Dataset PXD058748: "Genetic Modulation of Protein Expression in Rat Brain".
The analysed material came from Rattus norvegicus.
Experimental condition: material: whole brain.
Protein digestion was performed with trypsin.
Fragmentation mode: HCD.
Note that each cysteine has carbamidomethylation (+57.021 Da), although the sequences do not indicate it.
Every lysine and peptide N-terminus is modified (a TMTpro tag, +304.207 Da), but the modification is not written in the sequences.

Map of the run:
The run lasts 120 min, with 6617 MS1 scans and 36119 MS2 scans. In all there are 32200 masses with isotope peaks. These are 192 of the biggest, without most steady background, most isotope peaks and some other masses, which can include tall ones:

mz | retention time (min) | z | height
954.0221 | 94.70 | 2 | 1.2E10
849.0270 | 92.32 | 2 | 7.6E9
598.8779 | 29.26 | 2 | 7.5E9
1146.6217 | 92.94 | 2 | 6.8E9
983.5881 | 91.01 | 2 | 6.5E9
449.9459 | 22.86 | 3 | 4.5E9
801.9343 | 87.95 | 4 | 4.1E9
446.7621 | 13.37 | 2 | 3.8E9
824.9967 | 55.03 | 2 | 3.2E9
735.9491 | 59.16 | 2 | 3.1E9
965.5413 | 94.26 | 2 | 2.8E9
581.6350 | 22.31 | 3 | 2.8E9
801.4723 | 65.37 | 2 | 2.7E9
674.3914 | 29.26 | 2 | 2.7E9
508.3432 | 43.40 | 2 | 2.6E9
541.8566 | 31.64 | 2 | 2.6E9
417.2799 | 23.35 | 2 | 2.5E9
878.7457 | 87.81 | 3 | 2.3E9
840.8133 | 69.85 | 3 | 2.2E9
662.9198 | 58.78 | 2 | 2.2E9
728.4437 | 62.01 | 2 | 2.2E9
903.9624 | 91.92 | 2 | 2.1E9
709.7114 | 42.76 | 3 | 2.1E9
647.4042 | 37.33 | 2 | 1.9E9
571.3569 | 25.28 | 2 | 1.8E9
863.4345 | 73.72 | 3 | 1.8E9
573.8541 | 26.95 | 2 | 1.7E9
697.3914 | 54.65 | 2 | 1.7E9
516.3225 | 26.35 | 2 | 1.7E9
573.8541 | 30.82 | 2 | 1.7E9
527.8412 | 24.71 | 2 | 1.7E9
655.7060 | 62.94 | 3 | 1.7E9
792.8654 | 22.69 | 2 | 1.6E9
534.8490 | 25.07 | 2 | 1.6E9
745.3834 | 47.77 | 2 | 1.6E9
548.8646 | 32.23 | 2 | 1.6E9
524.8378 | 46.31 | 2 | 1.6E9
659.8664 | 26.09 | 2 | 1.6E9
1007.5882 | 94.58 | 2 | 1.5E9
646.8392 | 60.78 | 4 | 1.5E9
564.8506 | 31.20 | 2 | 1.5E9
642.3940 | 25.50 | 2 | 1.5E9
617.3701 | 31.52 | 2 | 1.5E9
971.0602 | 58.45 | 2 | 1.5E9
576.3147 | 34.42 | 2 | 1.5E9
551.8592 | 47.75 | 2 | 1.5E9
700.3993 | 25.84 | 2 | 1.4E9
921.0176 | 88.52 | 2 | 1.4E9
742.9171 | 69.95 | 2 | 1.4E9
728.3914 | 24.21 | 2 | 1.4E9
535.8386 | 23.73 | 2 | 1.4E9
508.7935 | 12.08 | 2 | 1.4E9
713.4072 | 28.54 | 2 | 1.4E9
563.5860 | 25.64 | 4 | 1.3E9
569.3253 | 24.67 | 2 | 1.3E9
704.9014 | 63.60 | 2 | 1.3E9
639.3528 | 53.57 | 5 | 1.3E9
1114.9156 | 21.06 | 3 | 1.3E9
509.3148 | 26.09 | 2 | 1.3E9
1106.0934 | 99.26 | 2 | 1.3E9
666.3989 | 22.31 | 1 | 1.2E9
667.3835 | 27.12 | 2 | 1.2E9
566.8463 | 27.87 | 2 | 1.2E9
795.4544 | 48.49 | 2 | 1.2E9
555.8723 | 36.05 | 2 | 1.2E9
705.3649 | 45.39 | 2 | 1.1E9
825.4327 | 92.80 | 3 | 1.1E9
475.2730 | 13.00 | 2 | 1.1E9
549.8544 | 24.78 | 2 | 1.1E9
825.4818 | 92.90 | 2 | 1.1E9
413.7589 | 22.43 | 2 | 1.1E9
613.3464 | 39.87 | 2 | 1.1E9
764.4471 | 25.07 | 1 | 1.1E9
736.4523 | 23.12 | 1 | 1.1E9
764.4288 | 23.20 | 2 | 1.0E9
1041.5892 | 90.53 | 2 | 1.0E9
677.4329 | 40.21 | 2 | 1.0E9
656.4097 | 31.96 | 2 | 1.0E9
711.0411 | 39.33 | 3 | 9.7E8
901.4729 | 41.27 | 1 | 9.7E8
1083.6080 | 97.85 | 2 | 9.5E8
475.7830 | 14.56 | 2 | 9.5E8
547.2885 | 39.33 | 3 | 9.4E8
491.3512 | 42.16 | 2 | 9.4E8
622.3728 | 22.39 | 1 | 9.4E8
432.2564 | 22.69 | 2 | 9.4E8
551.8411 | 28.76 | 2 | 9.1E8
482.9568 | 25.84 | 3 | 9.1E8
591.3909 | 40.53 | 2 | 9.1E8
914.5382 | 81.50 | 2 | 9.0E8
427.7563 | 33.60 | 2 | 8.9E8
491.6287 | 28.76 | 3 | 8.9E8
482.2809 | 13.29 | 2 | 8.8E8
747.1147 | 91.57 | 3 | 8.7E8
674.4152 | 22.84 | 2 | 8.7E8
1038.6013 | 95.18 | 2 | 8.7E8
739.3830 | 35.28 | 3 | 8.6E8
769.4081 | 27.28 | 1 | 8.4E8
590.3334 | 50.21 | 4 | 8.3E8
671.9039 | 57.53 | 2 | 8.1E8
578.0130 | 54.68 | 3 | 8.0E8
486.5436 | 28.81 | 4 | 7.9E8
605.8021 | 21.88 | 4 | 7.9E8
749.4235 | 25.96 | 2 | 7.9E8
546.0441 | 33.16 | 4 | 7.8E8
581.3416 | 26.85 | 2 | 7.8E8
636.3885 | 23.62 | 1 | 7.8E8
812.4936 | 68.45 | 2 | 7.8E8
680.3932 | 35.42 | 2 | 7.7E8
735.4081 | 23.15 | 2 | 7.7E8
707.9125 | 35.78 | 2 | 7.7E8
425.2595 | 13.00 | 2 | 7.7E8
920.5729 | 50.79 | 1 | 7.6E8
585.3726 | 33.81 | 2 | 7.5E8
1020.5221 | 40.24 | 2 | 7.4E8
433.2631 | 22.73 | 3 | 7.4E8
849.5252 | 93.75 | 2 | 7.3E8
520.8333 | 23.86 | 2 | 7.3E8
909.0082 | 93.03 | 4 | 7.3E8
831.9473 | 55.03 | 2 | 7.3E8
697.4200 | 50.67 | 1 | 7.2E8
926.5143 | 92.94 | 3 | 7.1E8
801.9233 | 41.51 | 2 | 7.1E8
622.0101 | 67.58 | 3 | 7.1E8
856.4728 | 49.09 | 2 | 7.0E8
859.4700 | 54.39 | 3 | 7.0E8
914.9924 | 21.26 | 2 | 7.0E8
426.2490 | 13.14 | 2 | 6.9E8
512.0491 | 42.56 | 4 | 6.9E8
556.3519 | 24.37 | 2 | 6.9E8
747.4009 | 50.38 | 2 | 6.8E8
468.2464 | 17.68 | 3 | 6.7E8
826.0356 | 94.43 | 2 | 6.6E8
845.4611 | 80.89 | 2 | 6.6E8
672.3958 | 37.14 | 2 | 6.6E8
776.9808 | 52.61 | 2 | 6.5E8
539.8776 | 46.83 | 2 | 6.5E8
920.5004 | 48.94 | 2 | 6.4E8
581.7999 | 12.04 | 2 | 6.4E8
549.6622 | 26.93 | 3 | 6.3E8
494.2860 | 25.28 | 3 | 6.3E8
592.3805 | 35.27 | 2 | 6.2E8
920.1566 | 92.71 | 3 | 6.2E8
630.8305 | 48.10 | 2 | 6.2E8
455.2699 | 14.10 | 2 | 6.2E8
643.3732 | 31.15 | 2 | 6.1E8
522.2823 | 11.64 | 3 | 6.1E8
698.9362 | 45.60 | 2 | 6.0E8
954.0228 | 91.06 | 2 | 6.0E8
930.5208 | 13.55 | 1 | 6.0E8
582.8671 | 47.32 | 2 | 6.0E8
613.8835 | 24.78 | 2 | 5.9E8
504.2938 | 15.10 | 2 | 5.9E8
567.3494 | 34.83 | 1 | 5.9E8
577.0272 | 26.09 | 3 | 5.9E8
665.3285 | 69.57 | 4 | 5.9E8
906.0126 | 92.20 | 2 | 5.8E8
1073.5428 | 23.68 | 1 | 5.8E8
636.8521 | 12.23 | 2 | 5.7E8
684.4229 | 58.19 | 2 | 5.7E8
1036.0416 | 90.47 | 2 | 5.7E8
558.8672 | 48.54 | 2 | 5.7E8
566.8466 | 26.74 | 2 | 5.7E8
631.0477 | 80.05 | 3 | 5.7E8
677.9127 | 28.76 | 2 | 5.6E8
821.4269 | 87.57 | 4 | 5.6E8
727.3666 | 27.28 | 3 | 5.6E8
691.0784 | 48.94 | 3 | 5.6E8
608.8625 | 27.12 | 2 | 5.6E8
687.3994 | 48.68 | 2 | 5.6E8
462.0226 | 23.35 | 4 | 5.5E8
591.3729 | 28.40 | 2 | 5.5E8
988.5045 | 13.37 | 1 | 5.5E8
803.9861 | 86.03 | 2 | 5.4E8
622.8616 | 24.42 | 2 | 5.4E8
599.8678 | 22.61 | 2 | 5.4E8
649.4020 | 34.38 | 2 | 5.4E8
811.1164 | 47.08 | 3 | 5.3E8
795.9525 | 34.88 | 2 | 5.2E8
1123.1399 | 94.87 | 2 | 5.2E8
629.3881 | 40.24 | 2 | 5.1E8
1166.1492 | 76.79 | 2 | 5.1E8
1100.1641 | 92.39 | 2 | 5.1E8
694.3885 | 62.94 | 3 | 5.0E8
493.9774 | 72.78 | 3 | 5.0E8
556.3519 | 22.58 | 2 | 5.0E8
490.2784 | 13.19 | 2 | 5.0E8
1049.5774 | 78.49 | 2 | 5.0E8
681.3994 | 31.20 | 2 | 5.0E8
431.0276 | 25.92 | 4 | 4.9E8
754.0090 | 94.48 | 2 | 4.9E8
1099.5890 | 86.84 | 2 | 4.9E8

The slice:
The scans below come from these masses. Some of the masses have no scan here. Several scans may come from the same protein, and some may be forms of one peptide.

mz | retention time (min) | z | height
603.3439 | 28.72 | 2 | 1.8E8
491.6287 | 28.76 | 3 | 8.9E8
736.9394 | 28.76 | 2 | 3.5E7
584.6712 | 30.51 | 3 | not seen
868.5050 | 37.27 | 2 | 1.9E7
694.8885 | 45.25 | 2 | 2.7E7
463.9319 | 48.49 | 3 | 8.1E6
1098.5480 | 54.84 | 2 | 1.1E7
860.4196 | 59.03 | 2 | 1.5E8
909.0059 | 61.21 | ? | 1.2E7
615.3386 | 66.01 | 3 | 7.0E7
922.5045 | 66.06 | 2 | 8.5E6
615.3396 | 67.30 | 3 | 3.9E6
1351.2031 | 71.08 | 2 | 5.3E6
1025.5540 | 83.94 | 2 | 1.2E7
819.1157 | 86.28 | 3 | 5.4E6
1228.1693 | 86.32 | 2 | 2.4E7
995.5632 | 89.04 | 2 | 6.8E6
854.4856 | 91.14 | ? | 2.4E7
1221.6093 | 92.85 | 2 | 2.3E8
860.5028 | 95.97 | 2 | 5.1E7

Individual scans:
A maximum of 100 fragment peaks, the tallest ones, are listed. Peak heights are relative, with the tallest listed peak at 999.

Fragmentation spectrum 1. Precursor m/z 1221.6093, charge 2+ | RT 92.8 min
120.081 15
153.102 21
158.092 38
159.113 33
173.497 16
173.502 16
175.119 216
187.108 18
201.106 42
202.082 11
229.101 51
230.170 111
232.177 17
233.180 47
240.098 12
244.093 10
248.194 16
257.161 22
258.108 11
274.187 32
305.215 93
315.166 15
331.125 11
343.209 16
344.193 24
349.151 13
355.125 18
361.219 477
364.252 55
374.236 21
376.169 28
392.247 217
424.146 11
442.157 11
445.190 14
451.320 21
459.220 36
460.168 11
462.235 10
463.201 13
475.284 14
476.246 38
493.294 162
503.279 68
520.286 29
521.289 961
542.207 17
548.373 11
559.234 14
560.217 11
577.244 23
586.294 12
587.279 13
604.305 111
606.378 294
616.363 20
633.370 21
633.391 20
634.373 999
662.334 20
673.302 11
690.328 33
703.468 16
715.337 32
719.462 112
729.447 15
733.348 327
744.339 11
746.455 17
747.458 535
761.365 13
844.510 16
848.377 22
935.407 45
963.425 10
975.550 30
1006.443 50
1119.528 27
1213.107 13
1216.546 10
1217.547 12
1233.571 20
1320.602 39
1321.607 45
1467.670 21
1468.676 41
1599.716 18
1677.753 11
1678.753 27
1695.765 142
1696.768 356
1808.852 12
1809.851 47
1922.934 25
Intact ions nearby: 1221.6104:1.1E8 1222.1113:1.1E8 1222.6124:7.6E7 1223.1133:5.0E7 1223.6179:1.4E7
Peptide: SEIIPMFSNLASDEQDSVR (99%)
Protein: Protein phosphatase 2 scaffold subunit A alpha (Ppp2r1a, A0ABK0M661)
Ion assignments: 120.08 = Imm-F; 158.09 = y1-NH3; 159.11 = internal-SV-CO; 175.12 = y1; 187.11 = internal-SV; 201.11 = internal-PM-CO; 202.08 = internal-SN; 229.10 = internal-PM; 240.10 = internal-EQ-H2O; 244.09 = internal-QD; 257.16 = y2-NH3; 258.11 = internal-EQ; 274.19 = y2; 305.22 = whole tag; 315.17 = internal-SNL; 331.13 = internal-QDS; 343.21 = y3-H2O; 344.19 = y3-NH3; 349.15 = internal-FSN; 361.22 = y3; 364.25 = a1; 376.17 = internal-PMF; 392.25 = b1; 459.22 = y4-NH3; 460.17 = internal-SDEQ; 462.24 = internal-FSNL; 463.20 = internal-PMFS; 476.25 = y4; 493.29 = a2; 503.28 = b2-H2O; 521.29 = b2; 577.24 = internal-PMFSN; 586.29 = y5-H2O; 587.28 = y5-NH3; 604.31 = y5; 606.38 = a3; 616.36 = b3-H2O; 634.37 = b3; 690.33 = internal-PMFSNL; 715.34 = y6-H2O; 719.46 = a4; 729.45 = b4-H2O; 733.35 = y6; 747.46 = b4; 844.51 = b5; 848.38 = y7; 935.41 = y8; 975.55 = b6; 1006.44 = y9; 1119.53 = y10; 1213.11 = parent-NH3(2+); 1216.55 = y11-NH3; 1217.55 = y11-NH3 iso1; 1233.57 = y11; 1320.60 = y12; 1321.61 = y12 iso1; 1467.67 = y13; 1677.75 = y15-H2O; 1695.77 = y15; 1808.85 = y16

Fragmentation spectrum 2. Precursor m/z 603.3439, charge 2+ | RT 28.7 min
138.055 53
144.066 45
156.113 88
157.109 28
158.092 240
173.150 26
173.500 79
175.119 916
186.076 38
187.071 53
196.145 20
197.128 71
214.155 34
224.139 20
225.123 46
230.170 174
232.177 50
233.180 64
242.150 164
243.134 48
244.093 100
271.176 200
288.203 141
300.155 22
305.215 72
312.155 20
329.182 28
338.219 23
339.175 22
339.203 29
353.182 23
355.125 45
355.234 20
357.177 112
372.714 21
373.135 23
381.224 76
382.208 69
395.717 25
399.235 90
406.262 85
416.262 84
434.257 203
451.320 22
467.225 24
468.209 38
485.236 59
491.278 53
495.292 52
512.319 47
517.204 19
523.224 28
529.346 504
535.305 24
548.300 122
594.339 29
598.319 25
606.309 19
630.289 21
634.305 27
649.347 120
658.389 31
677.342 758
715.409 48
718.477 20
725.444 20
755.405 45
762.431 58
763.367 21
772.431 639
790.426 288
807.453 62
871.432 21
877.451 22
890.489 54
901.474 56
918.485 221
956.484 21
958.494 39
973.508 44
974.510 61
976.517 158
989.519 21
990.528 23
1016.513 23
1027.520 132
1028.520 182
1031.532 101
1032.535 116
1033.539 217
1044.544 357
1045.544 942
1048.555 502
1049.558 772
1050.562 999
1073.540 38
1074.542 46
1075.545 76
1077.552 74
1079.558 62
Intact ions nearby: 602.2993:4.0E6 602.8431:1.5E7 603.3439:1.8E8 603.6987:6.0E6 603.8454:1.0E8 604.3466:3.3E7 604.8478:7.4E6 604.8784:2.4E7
Peptide: EGGELQLR (99%)
Protein: Lysosomal alpha-glucosidase (Gaa, A6HL76)
Ion assignments: 157.11 = y1-H2O; 158.09 = y1-NH3; 175.12 = y1; 244.09 = internal-GGE; 271.18 = y2-NH3; 288.20 = y2; 300.16 = internal-GEL; 305.22 = whole tag; 355.23 = internal-LQL; 357.18 = internal-GGEL; 399.24 = y3-NH3; 406.26 = a1; 416.26 = y3; 434.26 = b1; 491.28 = b2; 512.32 = y4-NH3; 529.35 = y4; 548.30 = b3; 594.34 = parent-H2O(2+); 649.35 = a4; 658.39 = y5; 677.34 = b4; 715.41 = y6; 755.41 = y7-NH3; 762.43 = a5; 772.43 = y7; 790.43 = b5; 890.49 = a6; 918.49 = b6

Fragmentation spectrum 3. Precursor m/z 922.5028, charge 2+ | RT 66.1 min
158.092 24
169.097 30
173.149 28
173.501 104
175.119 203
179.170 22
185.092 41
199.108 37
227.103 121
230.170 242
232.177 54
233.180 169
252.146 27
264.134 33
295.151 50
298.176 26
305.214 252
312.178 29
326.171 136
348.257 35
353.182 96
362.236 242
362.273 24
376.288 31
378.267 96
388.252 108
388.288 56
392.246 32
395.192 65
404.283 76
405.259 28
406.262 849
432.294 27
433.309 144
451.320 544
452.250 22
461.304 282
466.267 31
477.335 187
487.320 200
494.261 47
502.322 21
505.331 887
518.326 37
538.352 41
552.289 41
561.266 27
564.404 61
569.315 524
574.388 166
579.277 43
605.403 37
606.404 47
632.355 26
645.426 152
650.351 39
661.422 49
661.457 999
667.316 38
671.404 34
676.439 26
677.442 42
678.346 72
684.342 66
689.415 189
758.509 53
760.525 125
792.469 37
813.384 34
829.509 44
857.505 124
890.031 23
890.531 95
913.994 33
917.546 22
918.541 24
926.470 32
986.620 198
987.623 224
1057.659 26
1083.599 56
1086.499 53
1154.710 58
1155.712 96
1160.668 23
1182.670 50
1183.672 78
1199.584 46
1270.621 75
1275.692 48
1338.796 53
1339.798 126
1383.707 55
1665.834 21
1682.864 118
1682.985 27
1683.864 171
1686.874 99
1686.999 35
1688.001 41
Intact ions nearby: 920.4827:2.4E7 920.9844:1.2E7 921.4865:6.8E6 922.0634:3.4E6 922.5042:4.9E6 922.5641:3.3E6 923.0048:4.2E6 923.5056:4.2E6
Peptide: GVIALCIEDGSIHR (99%)
Protein: Succinate dehydrogenase [ubiquinone] flavoprotein subunit, mitochondrial (Sdha, Q920L2)
Ion assignments: 158.09 = y1-NH3; 175.12 = y1; 295.15 = y2-NH3; 305.21 = whole tag; 312.18 = y2; 362.24 = b1; 433.31 = a2; 461.30 = b2; 552.29 = y5-NH3; 569.32 = y5; 574.39 = b3; 645.43 = b4; 667.32 = y6-NH3; 684.34 = y6; 758.51 = b5; 813.38 = y7; 913.99 = parent-NH3(2+); 918.54 = b6; 926.47 = y8; 1086.50 = y9; 1160.67 = b8; 1199.58 = y10; 1270.62 = y11; 1275.69 = b9; 1383.71 = y12

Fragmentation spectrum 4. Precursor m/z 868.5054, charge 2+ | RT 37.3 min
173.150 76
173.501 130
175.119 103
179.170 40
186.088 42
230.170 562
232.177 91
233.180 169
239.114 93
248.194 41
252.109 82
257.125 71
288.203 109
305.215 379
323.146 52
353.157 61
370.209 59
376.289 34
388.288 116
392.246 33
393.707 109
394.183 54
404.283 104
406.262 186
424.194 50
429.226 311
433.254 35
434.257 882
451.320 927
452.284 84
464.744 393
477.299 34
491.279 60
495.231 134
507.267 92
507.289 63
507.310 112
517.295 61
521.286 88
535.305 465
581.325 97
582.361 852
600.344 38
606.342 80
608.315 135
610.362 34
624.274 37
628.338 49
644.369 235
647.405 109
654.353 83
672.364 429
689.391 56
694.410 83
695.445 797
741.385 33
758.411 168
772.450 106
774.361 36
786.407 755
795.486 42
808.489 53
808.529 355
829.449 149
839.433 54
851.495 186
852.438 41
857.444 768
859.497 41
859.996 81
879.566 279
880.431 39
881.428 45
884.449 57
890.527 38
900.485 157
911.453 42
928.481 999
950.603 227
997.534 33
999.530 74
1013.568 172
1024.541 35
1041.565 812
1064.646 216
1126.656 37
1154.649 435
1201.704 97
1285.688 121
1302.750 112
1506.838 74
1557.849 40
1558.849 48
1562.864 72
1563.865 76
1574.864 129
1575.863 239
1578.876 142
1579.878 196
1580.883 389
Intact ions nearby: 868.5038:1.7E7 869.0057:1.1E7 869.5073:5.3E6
Peptide: ETHNAAIIMK (99%)
Protein: Glia maturation factor beta (Gmfb, Q63228)
Ion assignments: 186.09 = internal-NA; 239.11 = internal-TH; 252.11 = internal-HN; 257.13 = internal-NAA; 305.22 = whole tag; 323.15 = internal-HNA; 353.16 = internal-THN; 370.21 = internal-NAAI; 394.18 = internal-HNAA; 406.26 = a1; 424.19 = internal-THNA; 429.23 = b5(2+); 434.26 = b1; 451.32 = y1; 464.74 = b6(2+); 507.31 = a2; 517.30 = b2-H2O; 521.29 = b7(2+); 535.31 = b2; 582.36 = y2; 644.37 = a3; 654.35 = b3-H2O; 672.36 = b3; 695.45 = y3; 758.41 = a4; 786.41 = b4; 808.53 = y4; 829.45 = a5; 839.43 = b5-H2O; 857.44 = b5; 859.50 = parent-H2O(2+); 860.00 = parent-NH3(2+); 879.57 = y5; 900.49 = a6; 911.45 = b6-NH3; 928.48 = b6; 950.60 = y6; 1013.57 = a7; 1024.54 = b7-NH3; 1041.57 = b7; 1064.65 = y7; 1126.66 = a8; 1154.65 = b8; 1201.70 = y8; 1285.69 = b9; 1302.75 = y9

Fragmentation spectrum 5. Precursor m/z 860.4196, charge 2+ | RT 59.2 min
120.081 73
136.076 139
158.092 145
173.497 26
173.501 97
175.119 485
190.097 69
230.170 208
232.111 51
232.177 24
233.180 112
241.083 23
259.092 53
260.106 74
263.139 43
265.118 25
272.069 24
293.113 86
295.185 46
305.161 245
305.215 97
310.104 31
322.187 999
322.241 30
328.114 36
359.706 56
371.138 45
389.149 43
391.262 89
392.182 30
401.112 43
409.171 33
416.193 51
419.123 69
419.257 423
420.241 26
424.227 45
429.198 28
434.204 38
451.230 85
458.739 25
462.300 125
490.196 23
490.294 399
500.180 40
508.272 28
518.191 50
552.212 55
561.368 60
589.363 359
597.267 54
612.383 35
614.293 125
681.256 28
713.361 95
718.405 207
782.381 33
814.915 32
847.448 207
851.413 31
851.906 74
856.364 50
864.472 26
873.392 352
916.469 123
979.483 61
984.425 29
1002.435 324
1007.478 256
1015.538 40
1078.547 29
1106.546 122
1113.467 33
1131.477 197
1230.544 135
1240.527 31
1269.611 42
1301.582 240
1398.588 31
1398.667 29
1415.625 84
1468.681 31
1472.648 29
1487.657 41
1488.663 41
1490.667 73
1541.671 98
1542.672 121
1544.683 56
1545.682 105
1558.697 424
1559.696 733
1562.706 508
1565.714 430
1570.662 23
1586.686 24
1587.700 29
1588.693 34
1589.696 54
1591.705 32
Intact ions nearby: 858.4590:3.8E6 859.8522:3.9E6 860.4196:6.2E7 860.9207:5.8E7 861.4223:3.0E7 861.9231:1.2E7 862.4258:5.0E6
Peptide: NAVEECVYEFR (99%)
Protein: Heat shock protein 105 kDa (Hsph1, Q66HA8)
Ion assignments: 120.08 = Imm-F; 136.08 = Imm-Y; 158.09 = y1-NH3; 175.12 = y1; 232.11 = internal-CV-CO; 241.08 = internal-EE-H2O; 259.09 = internal-EE; 260.11 = internal-CV; 263.14 = internal-VY; 265.12 = internal-YE-CO; 293.11 = internal-YE; 305.16 = y2-NH3; 305.22 = whole tag; 322.19 = y2; 371.14 = internal-ECV-H2O; 389.15 = internal-ECV; 391.26 = a1; 392.18 = internal-VYE; 401.11 = internal-EEC-H2O; 419.12 = internal-EEC; 419.26 = b1; 429.20 = internal-AVEE; 434.20 = y3-NH3; 451.23 = y3; 462.30 = a2; 490.29 = b2; 518.19 = internal-VEEC; 552.21 = internal-ECVY; 561.37 = a3; 589.36 = b3; 597.27 = y4-NH3; 614.29 = y4; 713.36 = y5; 718.41 = b4; 847.45 = b5; 851.41 = parent-H2O(2+); 851.91 = parent-NH3(2+); 856.36 = y6-NH3; 873.39 = y6; 979.48 = a6; 984.43 = y7-H2O; 1002.44 = y7; 1007.48 = b6; 1078.55 = a7; 1106.55 = b7; 1113.47 = y8-H2O; 1131.48 = y8; 1230.54 = y9; 1269.61 = b8; 1301.58 = y10

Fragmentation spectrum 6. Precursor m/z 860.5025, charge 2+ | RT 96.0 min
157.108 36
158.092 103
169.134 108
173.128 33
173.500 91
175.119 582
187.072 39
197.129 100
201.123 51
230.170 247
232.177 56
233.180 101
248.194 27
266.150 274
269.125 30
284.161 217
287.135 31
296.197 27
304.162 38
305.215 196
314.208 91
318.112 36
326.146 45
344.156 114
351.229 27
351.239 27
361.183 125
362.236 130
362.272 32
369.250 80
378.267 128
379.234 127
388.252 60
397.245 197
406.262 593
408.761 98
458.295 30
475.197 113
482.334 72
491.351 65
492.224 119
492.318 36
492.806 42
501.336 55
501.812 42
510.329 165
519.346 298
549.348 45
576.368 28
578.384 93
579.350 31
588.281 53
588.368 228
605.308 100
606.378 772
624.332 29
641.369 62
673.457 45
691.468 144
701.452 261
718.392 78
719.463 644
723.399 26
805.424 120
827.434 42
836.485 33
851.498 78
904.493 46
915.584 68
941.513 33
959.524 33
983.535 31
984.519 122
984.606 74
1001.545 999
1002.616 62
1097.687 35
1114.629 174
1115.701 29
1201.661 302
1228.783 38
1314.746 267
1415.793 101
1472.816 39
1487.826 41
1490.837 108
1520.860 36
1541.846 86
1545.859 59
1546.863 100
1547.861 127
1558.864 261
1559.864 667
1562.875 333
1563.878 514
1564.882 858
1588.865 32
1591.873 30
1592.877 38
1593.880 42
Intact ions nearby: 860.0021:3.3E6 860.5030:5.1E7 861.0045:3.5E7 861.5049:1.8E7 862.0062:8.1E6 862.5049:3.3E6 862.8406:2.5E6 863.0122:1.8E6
Peptide: TLSIPVSLLMGER (99%)
Protein: Lysosomal alpha-glucosidase (Gaa, A6HL76)
Ion assignments: 157.11 = y1-H2O; 158.09 = y1-NH3; 169.13 = internal-PV-CO; 173.13 = internal-LS-CO; 175.12 = y1; 187.07 = internal-GE; 197.13 = internal-PV; 201.12 = internal-LS; 266.15 = internal-PVS-H2O; 284.16 = internal-PVS; 287.14 = y2-NH3; 296.20 = internal-LSI-H2O; 304.16 = y2; 305.22 = whole tag; 314.21 = internal-LSI; 318.11 = internal-MGE; 344.16 = y3-NH3; 361.18 = y3; 378.27 = a1; 397.25 = internal-SIPV; 406.26 = b1; 475.20 = y4-NH3; 491.35 = a2; 492.22 = y4; 501.34 = b2-H2O; 510.33 = internal-PVSLL; 519.35 = b2; 578.38 = a3; 588.28 = y5-NH3; 588.37 = b3-H2O; 605.31 = y5; 606.38 = b3; 641.37 = internal-PVSLLM; 691.47 = a4; 701.45 = b4-H2O; 718.39 = y6; 719.46 = b4; 805.42 = y7; 851.50 = parent-H2O(2+); 904.49 = y8; 915.58 = b6; 983.54 = y9-H2O; 984.52 = y9-NH3; 984.61 = b7-H2O; 1001.55 = y9; 1002.62 = b7; 1097.69 = b8-H2O; 1114.63 = y10; 1115.70 = b8; 1201.66 = y11; 1228.78 = b9; 1314.75 = y12

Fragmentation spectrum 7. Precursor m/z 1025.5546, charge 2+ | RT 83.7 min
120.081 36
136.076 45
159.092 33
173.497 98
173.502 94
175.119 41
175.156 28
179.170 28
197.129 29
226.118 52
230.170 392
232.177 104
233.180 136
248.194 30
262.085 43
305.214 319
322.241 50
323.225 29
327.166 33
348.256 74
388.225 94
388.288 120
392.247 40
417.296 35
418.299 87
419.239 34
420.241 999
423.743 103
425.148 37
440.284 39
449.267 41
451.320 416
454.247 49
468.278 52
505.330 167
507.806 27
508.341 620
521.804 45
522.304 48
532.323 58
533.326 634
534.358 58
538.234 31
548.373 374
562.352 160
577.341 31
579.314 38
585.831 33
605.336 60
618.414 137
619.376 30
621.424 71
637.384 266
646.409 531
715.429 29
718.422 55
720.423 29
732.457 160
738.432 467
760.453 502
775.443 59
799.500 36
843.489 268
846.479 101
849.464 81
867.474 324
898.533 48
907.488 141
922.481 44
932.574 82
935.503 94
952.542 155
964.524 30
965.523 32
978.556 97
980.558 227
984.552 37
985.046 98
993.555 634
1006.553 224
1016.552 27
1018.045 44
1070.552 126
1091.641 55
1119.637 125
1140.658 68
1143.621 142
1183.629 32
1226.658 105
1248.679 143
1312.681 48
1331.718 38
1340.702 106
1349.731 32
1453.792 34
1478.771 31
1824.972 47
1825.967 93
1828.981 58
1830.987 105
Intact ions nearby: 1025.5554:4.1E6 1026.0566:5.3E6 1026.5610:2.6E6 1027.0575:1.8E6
Peptide: DLLNM[+15.9949]YIETEGK (99%)
Protein: Heat shock protein 105 kDa (Hsph1, Q66HA8)
Ion assignments: 136.08 = Imm-Y; 262.09 = internal-NM[+15.9949]; 305.21 = whole tag; 392.25 = a1; 420.24 = b1; 425.15 = internal-NM[+15.9949]Y; 451.32 = y1; 505.33 = a2; 508.34 = y2; 533.33 = b2; 538.23 = internal-LNM[+15.9949]Y; 618.41 = a3; 619.38 = y3-H2O; 637.38 = y3; 646.41 = b3; 720.42 = y4-H2O; 732.46 = a4; 738.43 = y4; 760.45 = b4; 843.49 = b5-CH4SO; 849.46 = y5-H2O; 867.47 = y5; 907.49 = b5; 980.56 = y6; 993.56 = parent-CH4SO(2+); 1006.55 = b6-CH4SO; 1016.55 = parent-H2O(2+); 1070.55 = b6; 1119.64 = b7-CH4SO; 1143.62 = y7; 1183.63 = b7; 1226.66 = y8-CH4SO; 1248.68 = b8-CH4SO; 1312.68 = b8; 1340.70 = y9-CH4SO; 1349.73 = b9-CH4SO; 1453.79 = y10-CH4SO; 1478.77 = b10-CH4SO

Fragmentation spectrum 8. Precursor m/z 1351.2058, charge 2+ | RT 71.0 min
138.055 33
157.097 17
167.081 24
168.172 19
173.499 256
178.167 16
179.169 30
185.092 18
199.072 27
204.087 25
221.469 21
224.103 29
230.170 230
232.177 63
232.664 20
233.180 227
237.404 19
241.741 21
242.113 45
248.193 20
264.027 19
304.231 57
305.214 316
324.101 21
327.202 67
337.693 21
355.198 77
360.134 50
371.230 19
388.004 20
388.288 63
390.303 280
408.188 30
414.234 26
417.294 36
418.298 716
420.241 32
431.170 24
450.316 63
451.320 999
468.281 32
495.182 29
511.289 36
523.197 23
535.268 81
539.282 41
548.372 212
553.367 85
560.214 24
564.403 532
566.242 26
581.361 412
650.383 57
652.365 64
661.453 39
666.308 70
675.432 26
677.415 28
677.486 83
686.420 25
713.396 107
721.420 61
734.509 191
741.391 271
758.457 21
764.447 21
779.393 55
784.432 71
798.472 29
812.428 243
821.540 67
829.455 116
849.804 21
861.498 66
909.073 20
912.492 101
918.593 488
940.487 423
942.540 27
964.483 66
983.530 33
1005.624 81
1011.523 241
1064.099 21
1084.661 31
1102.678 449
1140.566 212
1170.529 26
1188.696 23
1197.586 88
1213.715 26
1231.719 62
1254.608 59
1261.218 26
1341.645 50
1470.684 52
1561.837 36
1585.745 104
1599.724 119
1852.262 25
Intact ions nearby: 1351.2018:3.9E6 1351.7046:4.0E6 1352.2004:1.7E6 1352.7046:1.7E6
Peptide: LYCAQAEGGSEEPSPSGILK (99%)
Protein: Band 3 anion transport protein (Slc4a1, P23562)
Ion assignments: 157.10 = internal-PS-CO; 167.08 = internal-PS-H2O; 185.09 = internal-PS; 224.10 = internal-PSG-H2O; 242.11 = internal-PSG; 305.21 = whole tag; 324.10 = internal-YC; 355.20 = internal-PSGI; 360.13 = internal-CAQ; 371.23 = internal-SGIL; 390.30 = a1; 418.30 = b1; 431.17 = internal-CAQA; 451.32 = y1; 468.28 = internal-PSGIL; 523.20 = internal-YCAQ; 539.28 = internal-PSPSGI; 553.37 = a2; 564.40 = y2; 581.36 = b2; 677.49 = y3; 713.40 = a3; 734.51 = y4; 741.39 = b3; 784.43 = a4; 812.43 = b4; 821.54 = y5; 912.49 = a5; 918.59 = y6; 940.49 = b5; 983.53 = a6; 1005.62 = y7; 1011.52 = b6; 1084.66 = y8-H2O; 1102.68 = y8; 1140.57 = b7; 1197.59 = b8; 1213.72 = y9-H2O; 1231.72 = y9; 1254.61 = b9; 1341.65 = b10; 1470.68 = b11; 1561.84 = y13; 1599.72 = b12

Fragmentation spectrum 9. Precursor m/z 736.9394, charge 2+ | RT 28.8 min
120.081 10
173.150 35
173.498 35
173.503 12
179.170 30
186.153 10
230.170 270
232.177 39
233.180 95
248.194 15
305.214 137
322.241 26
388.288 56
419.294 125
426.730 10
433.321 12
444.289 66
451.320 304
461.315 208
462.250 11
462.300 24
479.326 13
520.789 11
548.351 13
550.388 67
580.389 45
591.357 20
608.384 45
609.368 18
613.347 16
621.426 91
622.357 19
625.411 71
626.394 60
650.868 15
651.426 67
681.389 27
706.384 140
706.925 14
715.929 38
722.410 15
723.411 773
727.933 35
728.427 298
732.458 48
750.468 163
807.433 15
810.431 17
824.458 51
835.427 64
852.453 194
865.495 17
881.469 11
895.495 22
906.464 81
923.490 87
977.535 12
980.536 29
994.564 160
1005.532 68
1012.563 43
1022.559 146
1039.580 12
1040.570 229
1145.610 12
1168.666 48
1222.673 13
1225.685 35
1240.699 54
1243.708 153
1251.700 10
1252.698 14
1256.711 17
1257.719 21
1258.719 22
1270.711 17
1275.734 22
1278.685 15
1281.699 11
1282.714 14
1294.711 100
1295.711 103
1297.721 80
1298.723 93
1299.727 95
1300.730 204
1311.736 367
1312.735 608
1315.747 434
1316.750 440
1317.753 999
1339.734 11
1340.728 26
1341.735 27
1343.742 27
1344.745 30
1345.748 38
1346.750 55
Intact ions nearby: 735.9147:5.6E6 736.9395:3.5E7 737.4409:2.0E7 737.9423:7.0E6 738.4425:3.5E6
Peptide: RFDEAVK (99%)
Protein: ATP-dependent 6-phosphofructokinase, platelet type (Pfkp, P47860)
Ion assignments: 120.08 = Imm-F; 305.21 = whole tag; 426.73 = b4(2+); 433.32 = a1; 451.32 = y1; 461.32 = b1; 462.25 = b5(2+); 550.39 = y2; 580.39 = a2; 591.36 = b2-NH3; 608.38 = b2; 621.43 = y3; 706.38 = b3-NH3; 723.41 = b3; 727.93 = parent-H2O(2+); 728.43 = parent-NH3(2+); 732.46 = y4-H2O; 750.47 = y4; 824.46 = a4; 835.43 = b4-NH3; 852.45 = b4; 865.50 = y5; 895.50 = a5; 906.46 = b5-NH3; 923.49 = b5; 994.56 = a6; 1005.53 = b6-NH3; 1012.56 = y6; 1022.56 = b6

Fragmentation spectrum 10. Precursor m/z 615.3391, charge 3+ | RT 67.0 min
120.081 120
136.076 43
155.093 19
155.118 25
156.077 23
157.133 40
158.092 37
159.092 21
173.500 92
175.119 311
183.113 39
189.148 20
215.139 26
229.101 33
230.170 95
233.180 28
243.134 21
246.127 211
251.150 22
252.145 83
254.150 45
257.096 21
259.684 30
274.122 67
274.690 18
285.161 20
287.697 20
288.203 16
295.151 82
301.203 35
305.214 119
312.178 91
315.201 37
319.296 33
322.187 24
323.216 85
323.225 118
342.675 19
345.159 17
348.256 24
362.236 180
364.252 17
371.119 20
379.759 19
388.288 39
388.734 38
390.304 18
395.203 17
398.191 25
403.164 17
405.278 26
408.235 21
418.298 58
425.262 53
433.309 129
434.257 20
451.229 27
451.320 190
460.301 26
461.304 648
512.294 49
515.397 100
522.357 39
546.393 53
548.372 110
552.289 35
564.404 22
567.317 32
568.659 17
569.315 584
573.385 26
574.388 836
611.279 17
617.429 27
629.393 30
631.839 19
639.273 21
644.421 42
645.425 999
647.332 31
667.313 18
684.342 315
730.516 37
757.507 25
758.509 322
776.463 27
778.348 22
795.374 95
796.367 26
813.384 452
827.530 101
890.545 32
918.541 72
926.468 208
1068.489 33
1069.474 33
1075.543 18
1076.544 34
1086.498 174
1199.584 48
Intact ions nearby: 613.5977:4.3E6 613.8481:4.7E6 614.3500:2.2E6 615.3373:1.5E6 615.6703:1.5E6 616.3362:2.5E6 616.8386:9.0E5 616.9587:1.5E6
Same neutral mass as scan 3, at another charge. Recurring here: that scan's y1, y2, y5, y6, y7, y8, y9 and y10.
Peptide: GVIALCIEDGSIHR (99%)
Protein: Succinate dehydrogenase [ubiquinone] flavoprotein subunit, mitochondrial (Sdha, Q920L2)
Ion assignments: 158.09 = y1-NH3; 175.12 = y1; 215.14 = internal-IE-CO; 243.13 = internal-IE; 246.13 = internal-LC-CO; 251.15 = internal-IH; 274.12 = internal-LC; 285.16 = y5(2+); 295.15 = y2-NH3; 305.21 = whole tag; 312.18 = y2; 342.68 = y6(2+); 345.16 = internal-ALC; 362.24 = b1; 395.20 = internal-GSIH; 398.19 = y7-H2O(2+); 403.16 = internal-CIE; 408.24 = y3-NH3; 425.26 = y3; 433.31 = a2; 461.30 = b2; 512.29 = y4; 546.39 = a3; 552.29 = y5-NH3; 569.32 = y5; 574.39 = b3; 617.43 = a4; 645.43 = b4; 667.31 = y6-NH3; 684.34 = y6; 730.52 = a5; 758.51 = b5; 795.37 = y7-H2O; 813.38 = y7; 890.55 = a6; 918.54 = b6; 926.47 = y8; 1068.49 = y9-H2O; 1069.47 = y9-NH3; 1086.50 = y9; 1199.58 = y10

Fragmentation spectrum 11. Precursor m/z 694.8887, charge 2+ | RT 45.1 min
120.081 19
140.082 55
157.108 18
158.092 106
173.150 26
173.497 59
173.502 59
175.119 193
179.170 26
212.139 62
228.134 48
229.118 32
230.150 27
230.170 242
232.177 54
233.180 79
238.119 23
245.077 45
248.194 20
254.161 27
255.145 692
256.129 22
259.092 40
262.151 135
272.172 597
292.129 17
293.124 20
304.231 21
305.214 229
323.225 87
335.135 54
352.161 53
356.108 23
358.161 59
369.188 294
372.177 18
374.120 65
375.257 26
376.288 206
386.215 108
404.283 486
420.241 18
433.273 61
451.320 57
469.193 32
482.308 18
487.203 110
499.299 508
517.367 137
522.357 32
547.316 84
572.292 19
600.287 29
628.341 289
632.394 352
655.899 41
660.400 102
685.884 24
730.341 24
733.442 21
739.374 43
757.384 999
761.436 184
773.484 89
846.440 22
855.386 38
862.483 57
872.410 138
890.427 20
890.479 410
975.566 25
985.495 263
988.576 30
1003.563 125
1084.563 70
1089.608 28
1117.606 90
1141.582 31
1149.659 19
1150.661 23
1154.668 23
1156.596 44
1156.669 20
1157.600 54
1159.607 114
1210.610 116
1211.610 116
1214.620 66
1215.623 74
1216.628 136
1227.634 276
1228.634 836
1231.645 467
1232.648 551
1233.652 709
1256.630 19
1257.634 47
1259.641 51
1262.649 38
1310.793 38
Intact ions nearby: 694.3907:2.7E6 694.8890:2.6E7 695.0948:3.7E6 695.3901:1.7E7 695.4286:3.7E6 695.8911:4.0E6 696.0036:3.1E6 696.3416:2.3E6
Peptide: VIDEELNPR (99%)
Protein: Extended synaptotagmin-1 (Esyt1, A6KSE8)
Ion assignments: 157.11 = y1-H2O; 158.09 = y1-NH3; 175.12 = y1; 228.13 = internal-LN; 229.12 = internal-ID; 245.08 = internal-DE; 254.16 = y2-H2O; 255.15 = y2-NH3; 259.09 = internal-EE; 272.17 = y2; 305.21 = whole tag; 356.11 = internal-DEE-H2O; 358.16 = internal-IDE; 369.19 = y3-NH3; 372.18 = internal-EEL; 374.12 = internal-DEE; 376.29 = a1; 386.22 = y3; 404.28 = b1; 487.20 = internal-IDEE; 499.30 = y4; 517.37 = b2; 628.34 = y5; 632.39 = b3; 685.88 = parent-H2O(2+); 733.44 = a4; 739.37 = y6-H2O; 757.38 = y6; 761.44 = b4; 855.39 = y7-NH3; 862.48 = a5; 872.41 = y7; 890.48 = b5; 975.57 = a6; 985.50 = y8; 1003.56 = b6; 1089.61 = a7; 1117.61 = b7

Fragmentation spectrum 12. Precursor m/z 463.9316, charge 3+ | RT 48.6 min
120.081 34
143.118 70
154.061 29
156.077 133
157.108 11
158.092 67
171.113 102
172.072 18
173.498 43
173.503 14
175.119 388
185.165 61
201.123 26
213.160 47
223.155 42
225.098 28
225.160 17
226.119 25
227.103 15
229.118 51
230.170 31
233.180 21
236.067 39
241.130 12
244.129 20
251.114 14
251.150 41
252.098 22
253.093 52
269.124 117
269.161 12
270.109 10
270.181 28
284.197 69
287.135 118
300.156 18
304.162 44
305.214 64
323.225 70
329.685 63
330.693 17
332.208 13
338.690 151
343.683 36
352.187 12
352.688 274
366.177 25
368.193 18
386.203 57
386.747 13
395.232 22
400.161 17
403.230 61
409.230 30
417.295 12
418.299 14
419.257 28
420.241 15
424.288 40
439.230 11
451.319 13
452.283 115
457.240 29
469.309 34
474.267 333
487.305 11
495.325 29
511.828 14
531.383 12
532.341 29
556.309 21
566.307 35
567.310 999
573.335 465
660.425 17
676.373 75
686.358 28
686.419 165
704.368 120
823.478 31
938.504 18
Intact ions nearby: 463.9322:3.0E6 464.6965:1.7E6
Peptide: FDHLVAVER (99%)
Protein: D-glutamate cyclase, mitochondrial (Dglucy, D4A9W3)
Ion assignments: 120.08 = Imm-F; 143.12 = internal-VA-CO; 157.11 = y1-H2O; 158.09 = y1-NH3; 171.11 = internal-VA; 175.12 = y1; 185.17 = internal-LV-CO; 201.12 = internal-VE-CO; 213.16 = internal-LV; 223.16 = internal-HL-CO; 225.10 = internal-DH-CO; 229.12 = internal-VE; 251.15 = internal-HL; 253.09 = internal-DH; 270.18 = internal-VAV; 284.20 = internal-LVA; 287.14 = y2-NH3; 300.16 = internal-AVE; 304.16 = y2; 305.21 = whole tag; 343.68 = b3-H2O(2+); 352.69 = b3(2+); 366.18 = internal-DHL; 386.20 = y3-NH3; 403.23 = y3; 409.23 = b4(2+); 424.29 = a1; 452.28 = b1; 457.24 = y4-NH3; 474.27 = y4; 556.31 = y5-NH3; 567.31 = b2; 573.34 = y5; 676.37 = a3; 686.36 = b3-H2O; 686.42 = y6; 704.37 = b3; 823.48 = y7; 938.50 = y8

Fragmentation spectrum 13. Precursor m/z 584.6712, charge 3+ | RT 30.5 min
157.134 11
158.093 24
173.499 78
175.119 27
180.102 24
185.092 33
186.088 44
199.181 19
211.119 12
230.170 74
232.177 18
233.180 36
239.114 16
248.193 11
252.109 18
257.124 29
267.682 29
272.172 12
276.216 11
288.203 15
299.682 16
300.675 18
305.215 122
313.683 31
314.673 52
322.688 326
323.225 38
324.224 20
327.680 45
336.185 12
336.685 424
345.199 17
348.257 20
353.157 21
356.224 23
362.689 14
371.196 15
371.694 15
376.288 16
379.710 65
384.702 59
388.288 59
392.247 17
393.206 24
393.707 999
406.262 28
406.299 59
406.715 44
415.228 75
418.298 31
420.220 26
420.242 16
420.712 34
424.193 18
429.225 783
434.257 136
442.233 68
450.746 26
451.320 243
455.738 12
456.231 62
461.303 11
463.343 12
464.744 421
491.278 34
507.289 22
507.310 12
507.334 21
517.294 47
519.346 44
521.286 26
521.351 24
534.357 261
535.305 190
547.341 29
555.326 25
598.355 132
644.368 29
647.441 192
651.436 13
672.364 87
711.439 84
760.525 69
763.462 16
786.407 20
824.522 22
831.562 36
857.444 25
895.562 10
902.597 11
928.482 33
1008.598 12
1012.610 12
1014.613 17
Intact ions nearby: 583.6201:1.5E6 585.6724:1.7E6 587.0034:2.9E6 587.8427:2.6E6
Relative to scan 4, the neutral mass is about 16.00 Da heavier. Shared peaks include that scan's b3, b4, b5, b5(2+), b6, b6(2+), b7(2+) and y1. Shifted by that mass: scan 4's y2 to 598.36, y3 to 711.44, y4 to 824.52, y5 to 895.56.
Peptide: ETHNAAIIM[+15.9949]K (99%)
Protein: Glia maturation factor beta (Gmfb, Q63228)
Ion assignments: 158.09 = internal-NA-CO; 186.09 = internal-NA; 211.12 = internal-TH-CO; 239.11 = internal-TH; 252.11 = internal-HN; 257.12 = internal-NAA; 267.68 = y2-CH4SO(2+); 299.68 = y2(2+); 305.22 = whole tag; 324.22 = y3-CH4SO(2+); 327.68 = b3-H2O(2+); 336.69 = b3(2+); 353.16 = internal-THN; 356.22 = y3(2+); 384.70 = b4-H2O(2+); 393.71 = b4(2+); 406.26 = a1; 420.22 = b5-H2O(2+); 420.71 = b5-NH3(2+); 424.19 = internal-THNA; 429.23 = b5(2+); 434.26 = b1; 451.32 = y1; 455.74 = b6-H2O(2+); 456.23 = b6-NH3(2+); 464.74 = b6(2+); 507.31 = a2; 517.29 = b2-H2O; 521.29 = b7(2+); 534.36 = y2-CH4SO; 535.31 = b2; 598.36 = y2; 644.37 = a3; 647.44 = y3-CH4SO; 672.36 = b3; 711.44 = y3; 760.53 = y4-CH4SO; 786.41 = b4; 824.52 = y4; 831.56 = y5-CH4SO; 857.44 = b5; 895.56 = y5; 902.60 = y6-CH4SO; 928.48 = b6

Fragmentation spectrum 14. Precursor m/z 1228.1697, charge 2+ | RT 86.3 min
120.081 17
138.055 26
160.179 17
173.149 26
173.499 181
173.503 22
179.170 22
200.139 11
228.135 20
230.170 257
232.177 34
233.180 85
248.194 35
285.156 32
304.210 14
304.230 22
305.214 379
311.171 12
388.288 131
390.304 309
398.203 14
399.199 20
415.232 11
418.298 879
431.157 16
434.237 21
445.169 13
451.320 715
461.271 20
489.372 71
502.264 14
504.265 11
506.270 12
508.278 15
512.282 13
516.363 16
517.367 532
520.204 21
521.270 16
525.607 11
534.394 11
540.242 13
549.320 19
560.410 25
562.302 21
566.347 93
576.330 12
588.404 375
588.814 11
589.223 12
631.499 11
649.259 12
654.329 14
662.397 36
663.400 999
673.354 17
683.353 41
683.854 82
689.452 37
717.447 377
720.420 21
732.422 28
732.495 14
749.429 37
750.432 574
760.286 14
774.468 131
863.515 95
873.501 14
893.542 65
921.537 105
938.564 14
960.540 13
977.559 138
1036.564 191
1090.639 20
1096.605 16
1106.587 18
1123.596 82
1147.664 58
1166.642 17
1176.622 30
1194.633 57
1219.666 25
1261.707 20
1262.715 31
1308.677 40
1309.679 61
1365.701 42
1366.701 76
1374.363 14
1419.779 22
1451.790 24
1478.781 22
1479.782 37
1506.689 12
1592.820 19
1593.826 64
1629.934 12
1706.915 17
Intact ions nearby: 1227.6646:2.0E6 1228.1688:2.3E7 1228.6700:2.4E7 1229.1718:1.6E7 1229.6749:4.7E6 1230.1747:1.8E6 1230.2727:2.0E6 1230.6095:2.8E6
Peptide: LVAEGFDSANGINISPDK (99%)
Protein: Serum paraoxonase/arylesterase 2 (Pon2, Q6AXM8)
Ion assignments: 120.08 = Imm-F; 200.14 = internal-IN-CO; 228.14 = internal-IN; 285.16 = internal-NGI; 305.21 = whole tag; 390.30 = a1; 399.20 = internal-NGIN; 418.30 = b1; 451.32 = y1; 489.37 = a2; 517.37 = b2; 549.32 = y2-NH3; 560.41 = a3; 566.35 = y2; 588.40 = b3; 663.40 = y3; 689.45 = a4; 717.45 = b4; 732.42 = y4-H2O; 750.43 = y4; 774.47 = b5; 863.52 = y5; 893.54 = a6; 921.54 = b6; 960.54 = y6-NH3; 977.56 = y6; 1036.56 = b7; 1090.64 = y7; 1123.60 = b8; 1147.66 = y8; 1166.64 = a9; 1176.62 = b9-H2O; 1194.63 = b9; 1219.67 = parent-NH3(2+); 1261.71 = y9; 1262.72 = y9 iso1; 1308.68 = b10; 1309.68 = b10 iso1; 1365.70 = b11; 1419.78 = y11; 1478.78 = b12; 1479.78 = b12 iso1; 1592.82 = b13

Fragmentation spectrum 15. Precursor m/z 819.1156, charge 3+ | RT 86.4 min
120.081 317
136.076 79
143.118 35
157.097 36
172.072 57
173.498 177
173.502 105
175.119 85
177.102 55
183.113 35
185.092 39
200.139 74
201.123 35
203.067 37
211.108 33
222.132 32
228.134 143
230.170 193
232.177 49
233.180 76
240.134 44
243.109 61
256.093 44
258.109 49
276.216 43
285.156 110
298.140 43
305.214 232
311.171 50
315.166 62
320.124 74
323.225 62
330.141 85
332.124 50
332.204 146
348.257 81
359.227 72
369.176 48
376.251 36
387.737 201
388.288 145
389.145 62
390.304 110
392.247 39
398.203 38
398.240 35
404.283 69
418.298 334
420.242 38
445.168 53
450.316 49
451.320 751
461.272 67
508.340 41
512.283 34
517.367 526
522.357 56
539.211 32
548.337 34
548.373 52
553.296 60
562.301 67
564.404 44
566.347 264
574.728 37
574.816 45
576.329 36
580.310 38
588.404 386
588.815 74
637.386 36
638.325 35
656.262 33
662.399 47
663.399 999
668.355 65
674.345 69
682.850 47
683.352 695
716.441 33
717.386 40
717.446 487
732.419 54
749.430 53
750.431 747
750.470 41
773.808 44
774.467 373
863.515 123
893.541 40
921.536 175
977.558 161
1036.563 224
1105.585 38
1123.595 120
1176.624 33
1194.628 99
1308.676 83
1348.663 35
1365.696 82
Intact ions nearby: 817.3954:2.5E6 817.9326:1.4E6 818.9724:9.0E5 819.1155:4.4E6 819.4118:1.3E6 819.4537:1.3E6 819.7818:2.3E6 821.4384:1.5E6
Same neutral mass as scan 14, in a different charge state and at about the same time. Shared peaks include scan 14's b10, b11, y1, y2, y3, y4, y5 and y6.
Peptide: LVAEGFDSANGINISPDK (99%)
Protein: Serum paraoxonase/arylesterase 2 (Pon2, Q6AXM8)
Ion assignments: 120.08 = Imm-F; 157.10 = internal-SP-CO; 172.07 = internal-NG; 183.11 = internal-IS-H2O; 185.09 = internal-SP; 200.14 = internal-IN-CO; 201.12 = internal-IS; 203.07 = internal-DS; 228.13 = internal-IN; 243.11 = internal-ANG; 258.11 = internal-AEG; 285.16 = internal-NGI; 305.21 = whole tag; 315.17 = internal-NIS; 320.12 = internal-GFD; 330.14 = internal-SANG; 332.20 = y3(2+); 390.30 = a1; 398.24 = internal-GINI; 418.30 = b1; 451.32 = y1; 517.37 = b2; 548.34 = y2-H2O; 566.35 = y2; 588.40 = b3; 663.40 = y3; 717.45 = b4; 732.42 = y4-H2O; 750.43 = y4; 774.47 = b5; 863.52 = y5; 893.54 = a6; 921.54 = b6; 977.56 = y6; 1036.56 = b7; 1105.59 = b8-H2O; 1123.60 = b8; 1176.62 = b9-H2O; 1194.63 = b9; 1308.68 = b10; 1348.66 = b11-NH3; 1365.70 = b11

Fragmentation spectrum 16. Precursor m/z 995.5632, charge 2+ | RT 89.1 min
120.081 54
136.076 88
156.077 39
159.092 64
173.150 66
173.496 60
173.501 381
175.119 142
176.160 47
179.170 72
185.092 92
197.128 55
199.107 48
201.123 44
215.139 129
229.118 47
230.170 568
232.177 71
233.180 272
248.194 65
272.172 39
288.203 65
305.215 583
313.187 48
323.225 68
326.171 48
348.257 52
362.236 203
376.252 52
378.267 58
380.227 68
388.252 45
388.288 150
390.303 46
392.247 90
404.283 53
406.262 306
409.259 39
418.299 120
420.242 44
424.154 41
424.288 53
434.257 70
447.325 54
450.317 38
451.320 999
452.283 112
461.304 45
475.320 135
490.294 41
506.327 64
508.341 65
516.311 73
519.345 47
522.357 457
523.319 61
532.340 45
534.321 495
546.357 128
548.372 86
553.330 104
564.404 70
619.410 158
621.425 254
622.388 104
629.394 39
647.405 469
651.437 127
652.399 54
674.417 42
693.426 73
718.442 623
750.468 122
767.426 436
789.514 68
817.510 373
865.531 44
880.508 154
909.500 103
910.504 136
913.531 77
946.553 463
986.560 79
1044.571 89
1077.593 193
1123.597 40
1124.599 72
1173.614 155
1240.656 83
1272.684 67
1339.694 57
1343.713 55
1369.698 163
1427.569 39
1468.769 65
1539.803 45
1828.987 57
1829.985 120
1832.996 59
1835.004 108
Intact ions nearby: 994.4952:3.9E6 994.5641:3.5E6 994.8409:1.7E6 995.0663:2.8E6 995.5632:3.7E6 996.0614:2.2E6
Peptide: TQLAVEMYEVAK (99%)
Protein: RB1-inducible coiled-coil protein 1 (Rb1cc1, D3ZHK4)
Ion assignments: 136.08 = Imm-Y; 201.12 = internal-VE-CO; 229.12 = internal-VE; 305.22 = whole tag; 313.19 = internal-QLA; 378.27 = a1; 406.26 = b1; 424.15 = internal-EMY; 451.32 = y1; 506.33 = a2; 516.31 = b2-H2O; 522.36 = y2; 534.32 = b2; 619.41 = a3; 621.43 = y3; 629.39 = b3-H2O; 647.41 = b3; 718.44 = b4; 750.47 = y4; 789.51 = a5; 817.51 = b5; 913.53 = y5; 946.55 = b6; 986.56 = parent-H2O(2+); 1044.57 = y6; 1077.59 = b7; 1173.61 = y7; 1240.66 = b8; 1272.68 = y8; 1343.71 = y9; 1369.70 = b9; 1468.77 = b10; 1539.80 = b11

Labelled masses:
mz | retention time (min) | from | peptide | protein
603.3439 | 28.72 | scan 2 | EGGELQLR | Gaa
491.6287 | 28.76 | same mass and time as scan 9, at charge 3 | RFDEAVK | Pfkp
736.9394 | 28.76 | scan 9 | RFDEAVK | Pfkp
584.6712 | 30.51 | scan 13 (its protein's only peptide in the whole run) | ETHNAAIIM[+15.9949]K | Gmfb (rests on one peptide)
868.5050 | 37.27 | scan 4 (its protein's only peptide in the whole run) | ETHNAAIIMK | Gmfb (rests on one peptide)
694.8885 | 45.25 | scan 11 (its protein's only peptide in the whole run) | VIDEELNPR | Esyt1 (rests on one peptide)
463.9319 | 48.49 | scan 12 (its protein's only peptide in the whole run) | FDHLVAVER | Dglucy (rests on one peptide)
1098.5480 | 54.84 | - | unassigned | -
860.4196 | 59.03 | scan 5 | NAVEECVYEFR | Hsph1
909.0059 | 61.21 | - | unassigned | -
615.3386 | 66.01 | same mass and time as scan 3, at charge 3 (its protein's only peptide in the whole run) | GVIALCIEDGSIHR | Sdha (rests on one peptide)
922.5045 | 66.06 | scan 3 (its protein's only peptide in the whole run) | GVIALCIEDGSIHR | Sdha (rests on one peptide)
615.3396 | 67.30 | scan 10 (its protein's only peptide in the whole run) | GVIALCIEDGSIHR | Sdha (rests on one peptide)
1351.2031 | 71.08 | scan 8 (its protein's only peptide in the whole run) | LYCAQAEGGSEEPSPSGILK | Slc4a1 (rests on one peptide)
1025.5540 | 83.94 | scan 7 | DLLNM[+15.9949]YIETEGK | Hsph1
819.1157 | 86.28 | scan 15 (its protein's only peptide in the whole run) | LVAEGFDSANGINISPDK | Pon2 (rests on one peptide)
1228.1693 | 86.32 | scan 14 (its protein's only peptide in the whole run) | LVAEGFDSANGINISPDK | Pon2 (rests on one peptide)
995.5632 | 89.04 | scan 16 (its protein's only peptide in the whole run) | TQLAVEMYEVAK | Rb1cc1 (rests on one peptide)
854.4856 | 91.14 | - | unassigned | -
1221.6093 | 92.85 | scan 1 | SEIIPMFSNLASDEQDSVR | Ppp2r1a
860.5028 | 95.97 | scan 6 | TLSIPVSLLMGER | Gaa

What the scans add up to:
- Scans 2 and 6: 2 peptides of Lysosomal alpha-glucosidase (Gaa, A6HL76). These scans cover residues 896-903 and 935-947 of its 953 residues.
- Scans 5 and 7: 2 peptides of Heat shock protein 105 kDa (Hsph1, Q66HA8). These scans cover residues 610-621 and 637-647 of its 858 residues.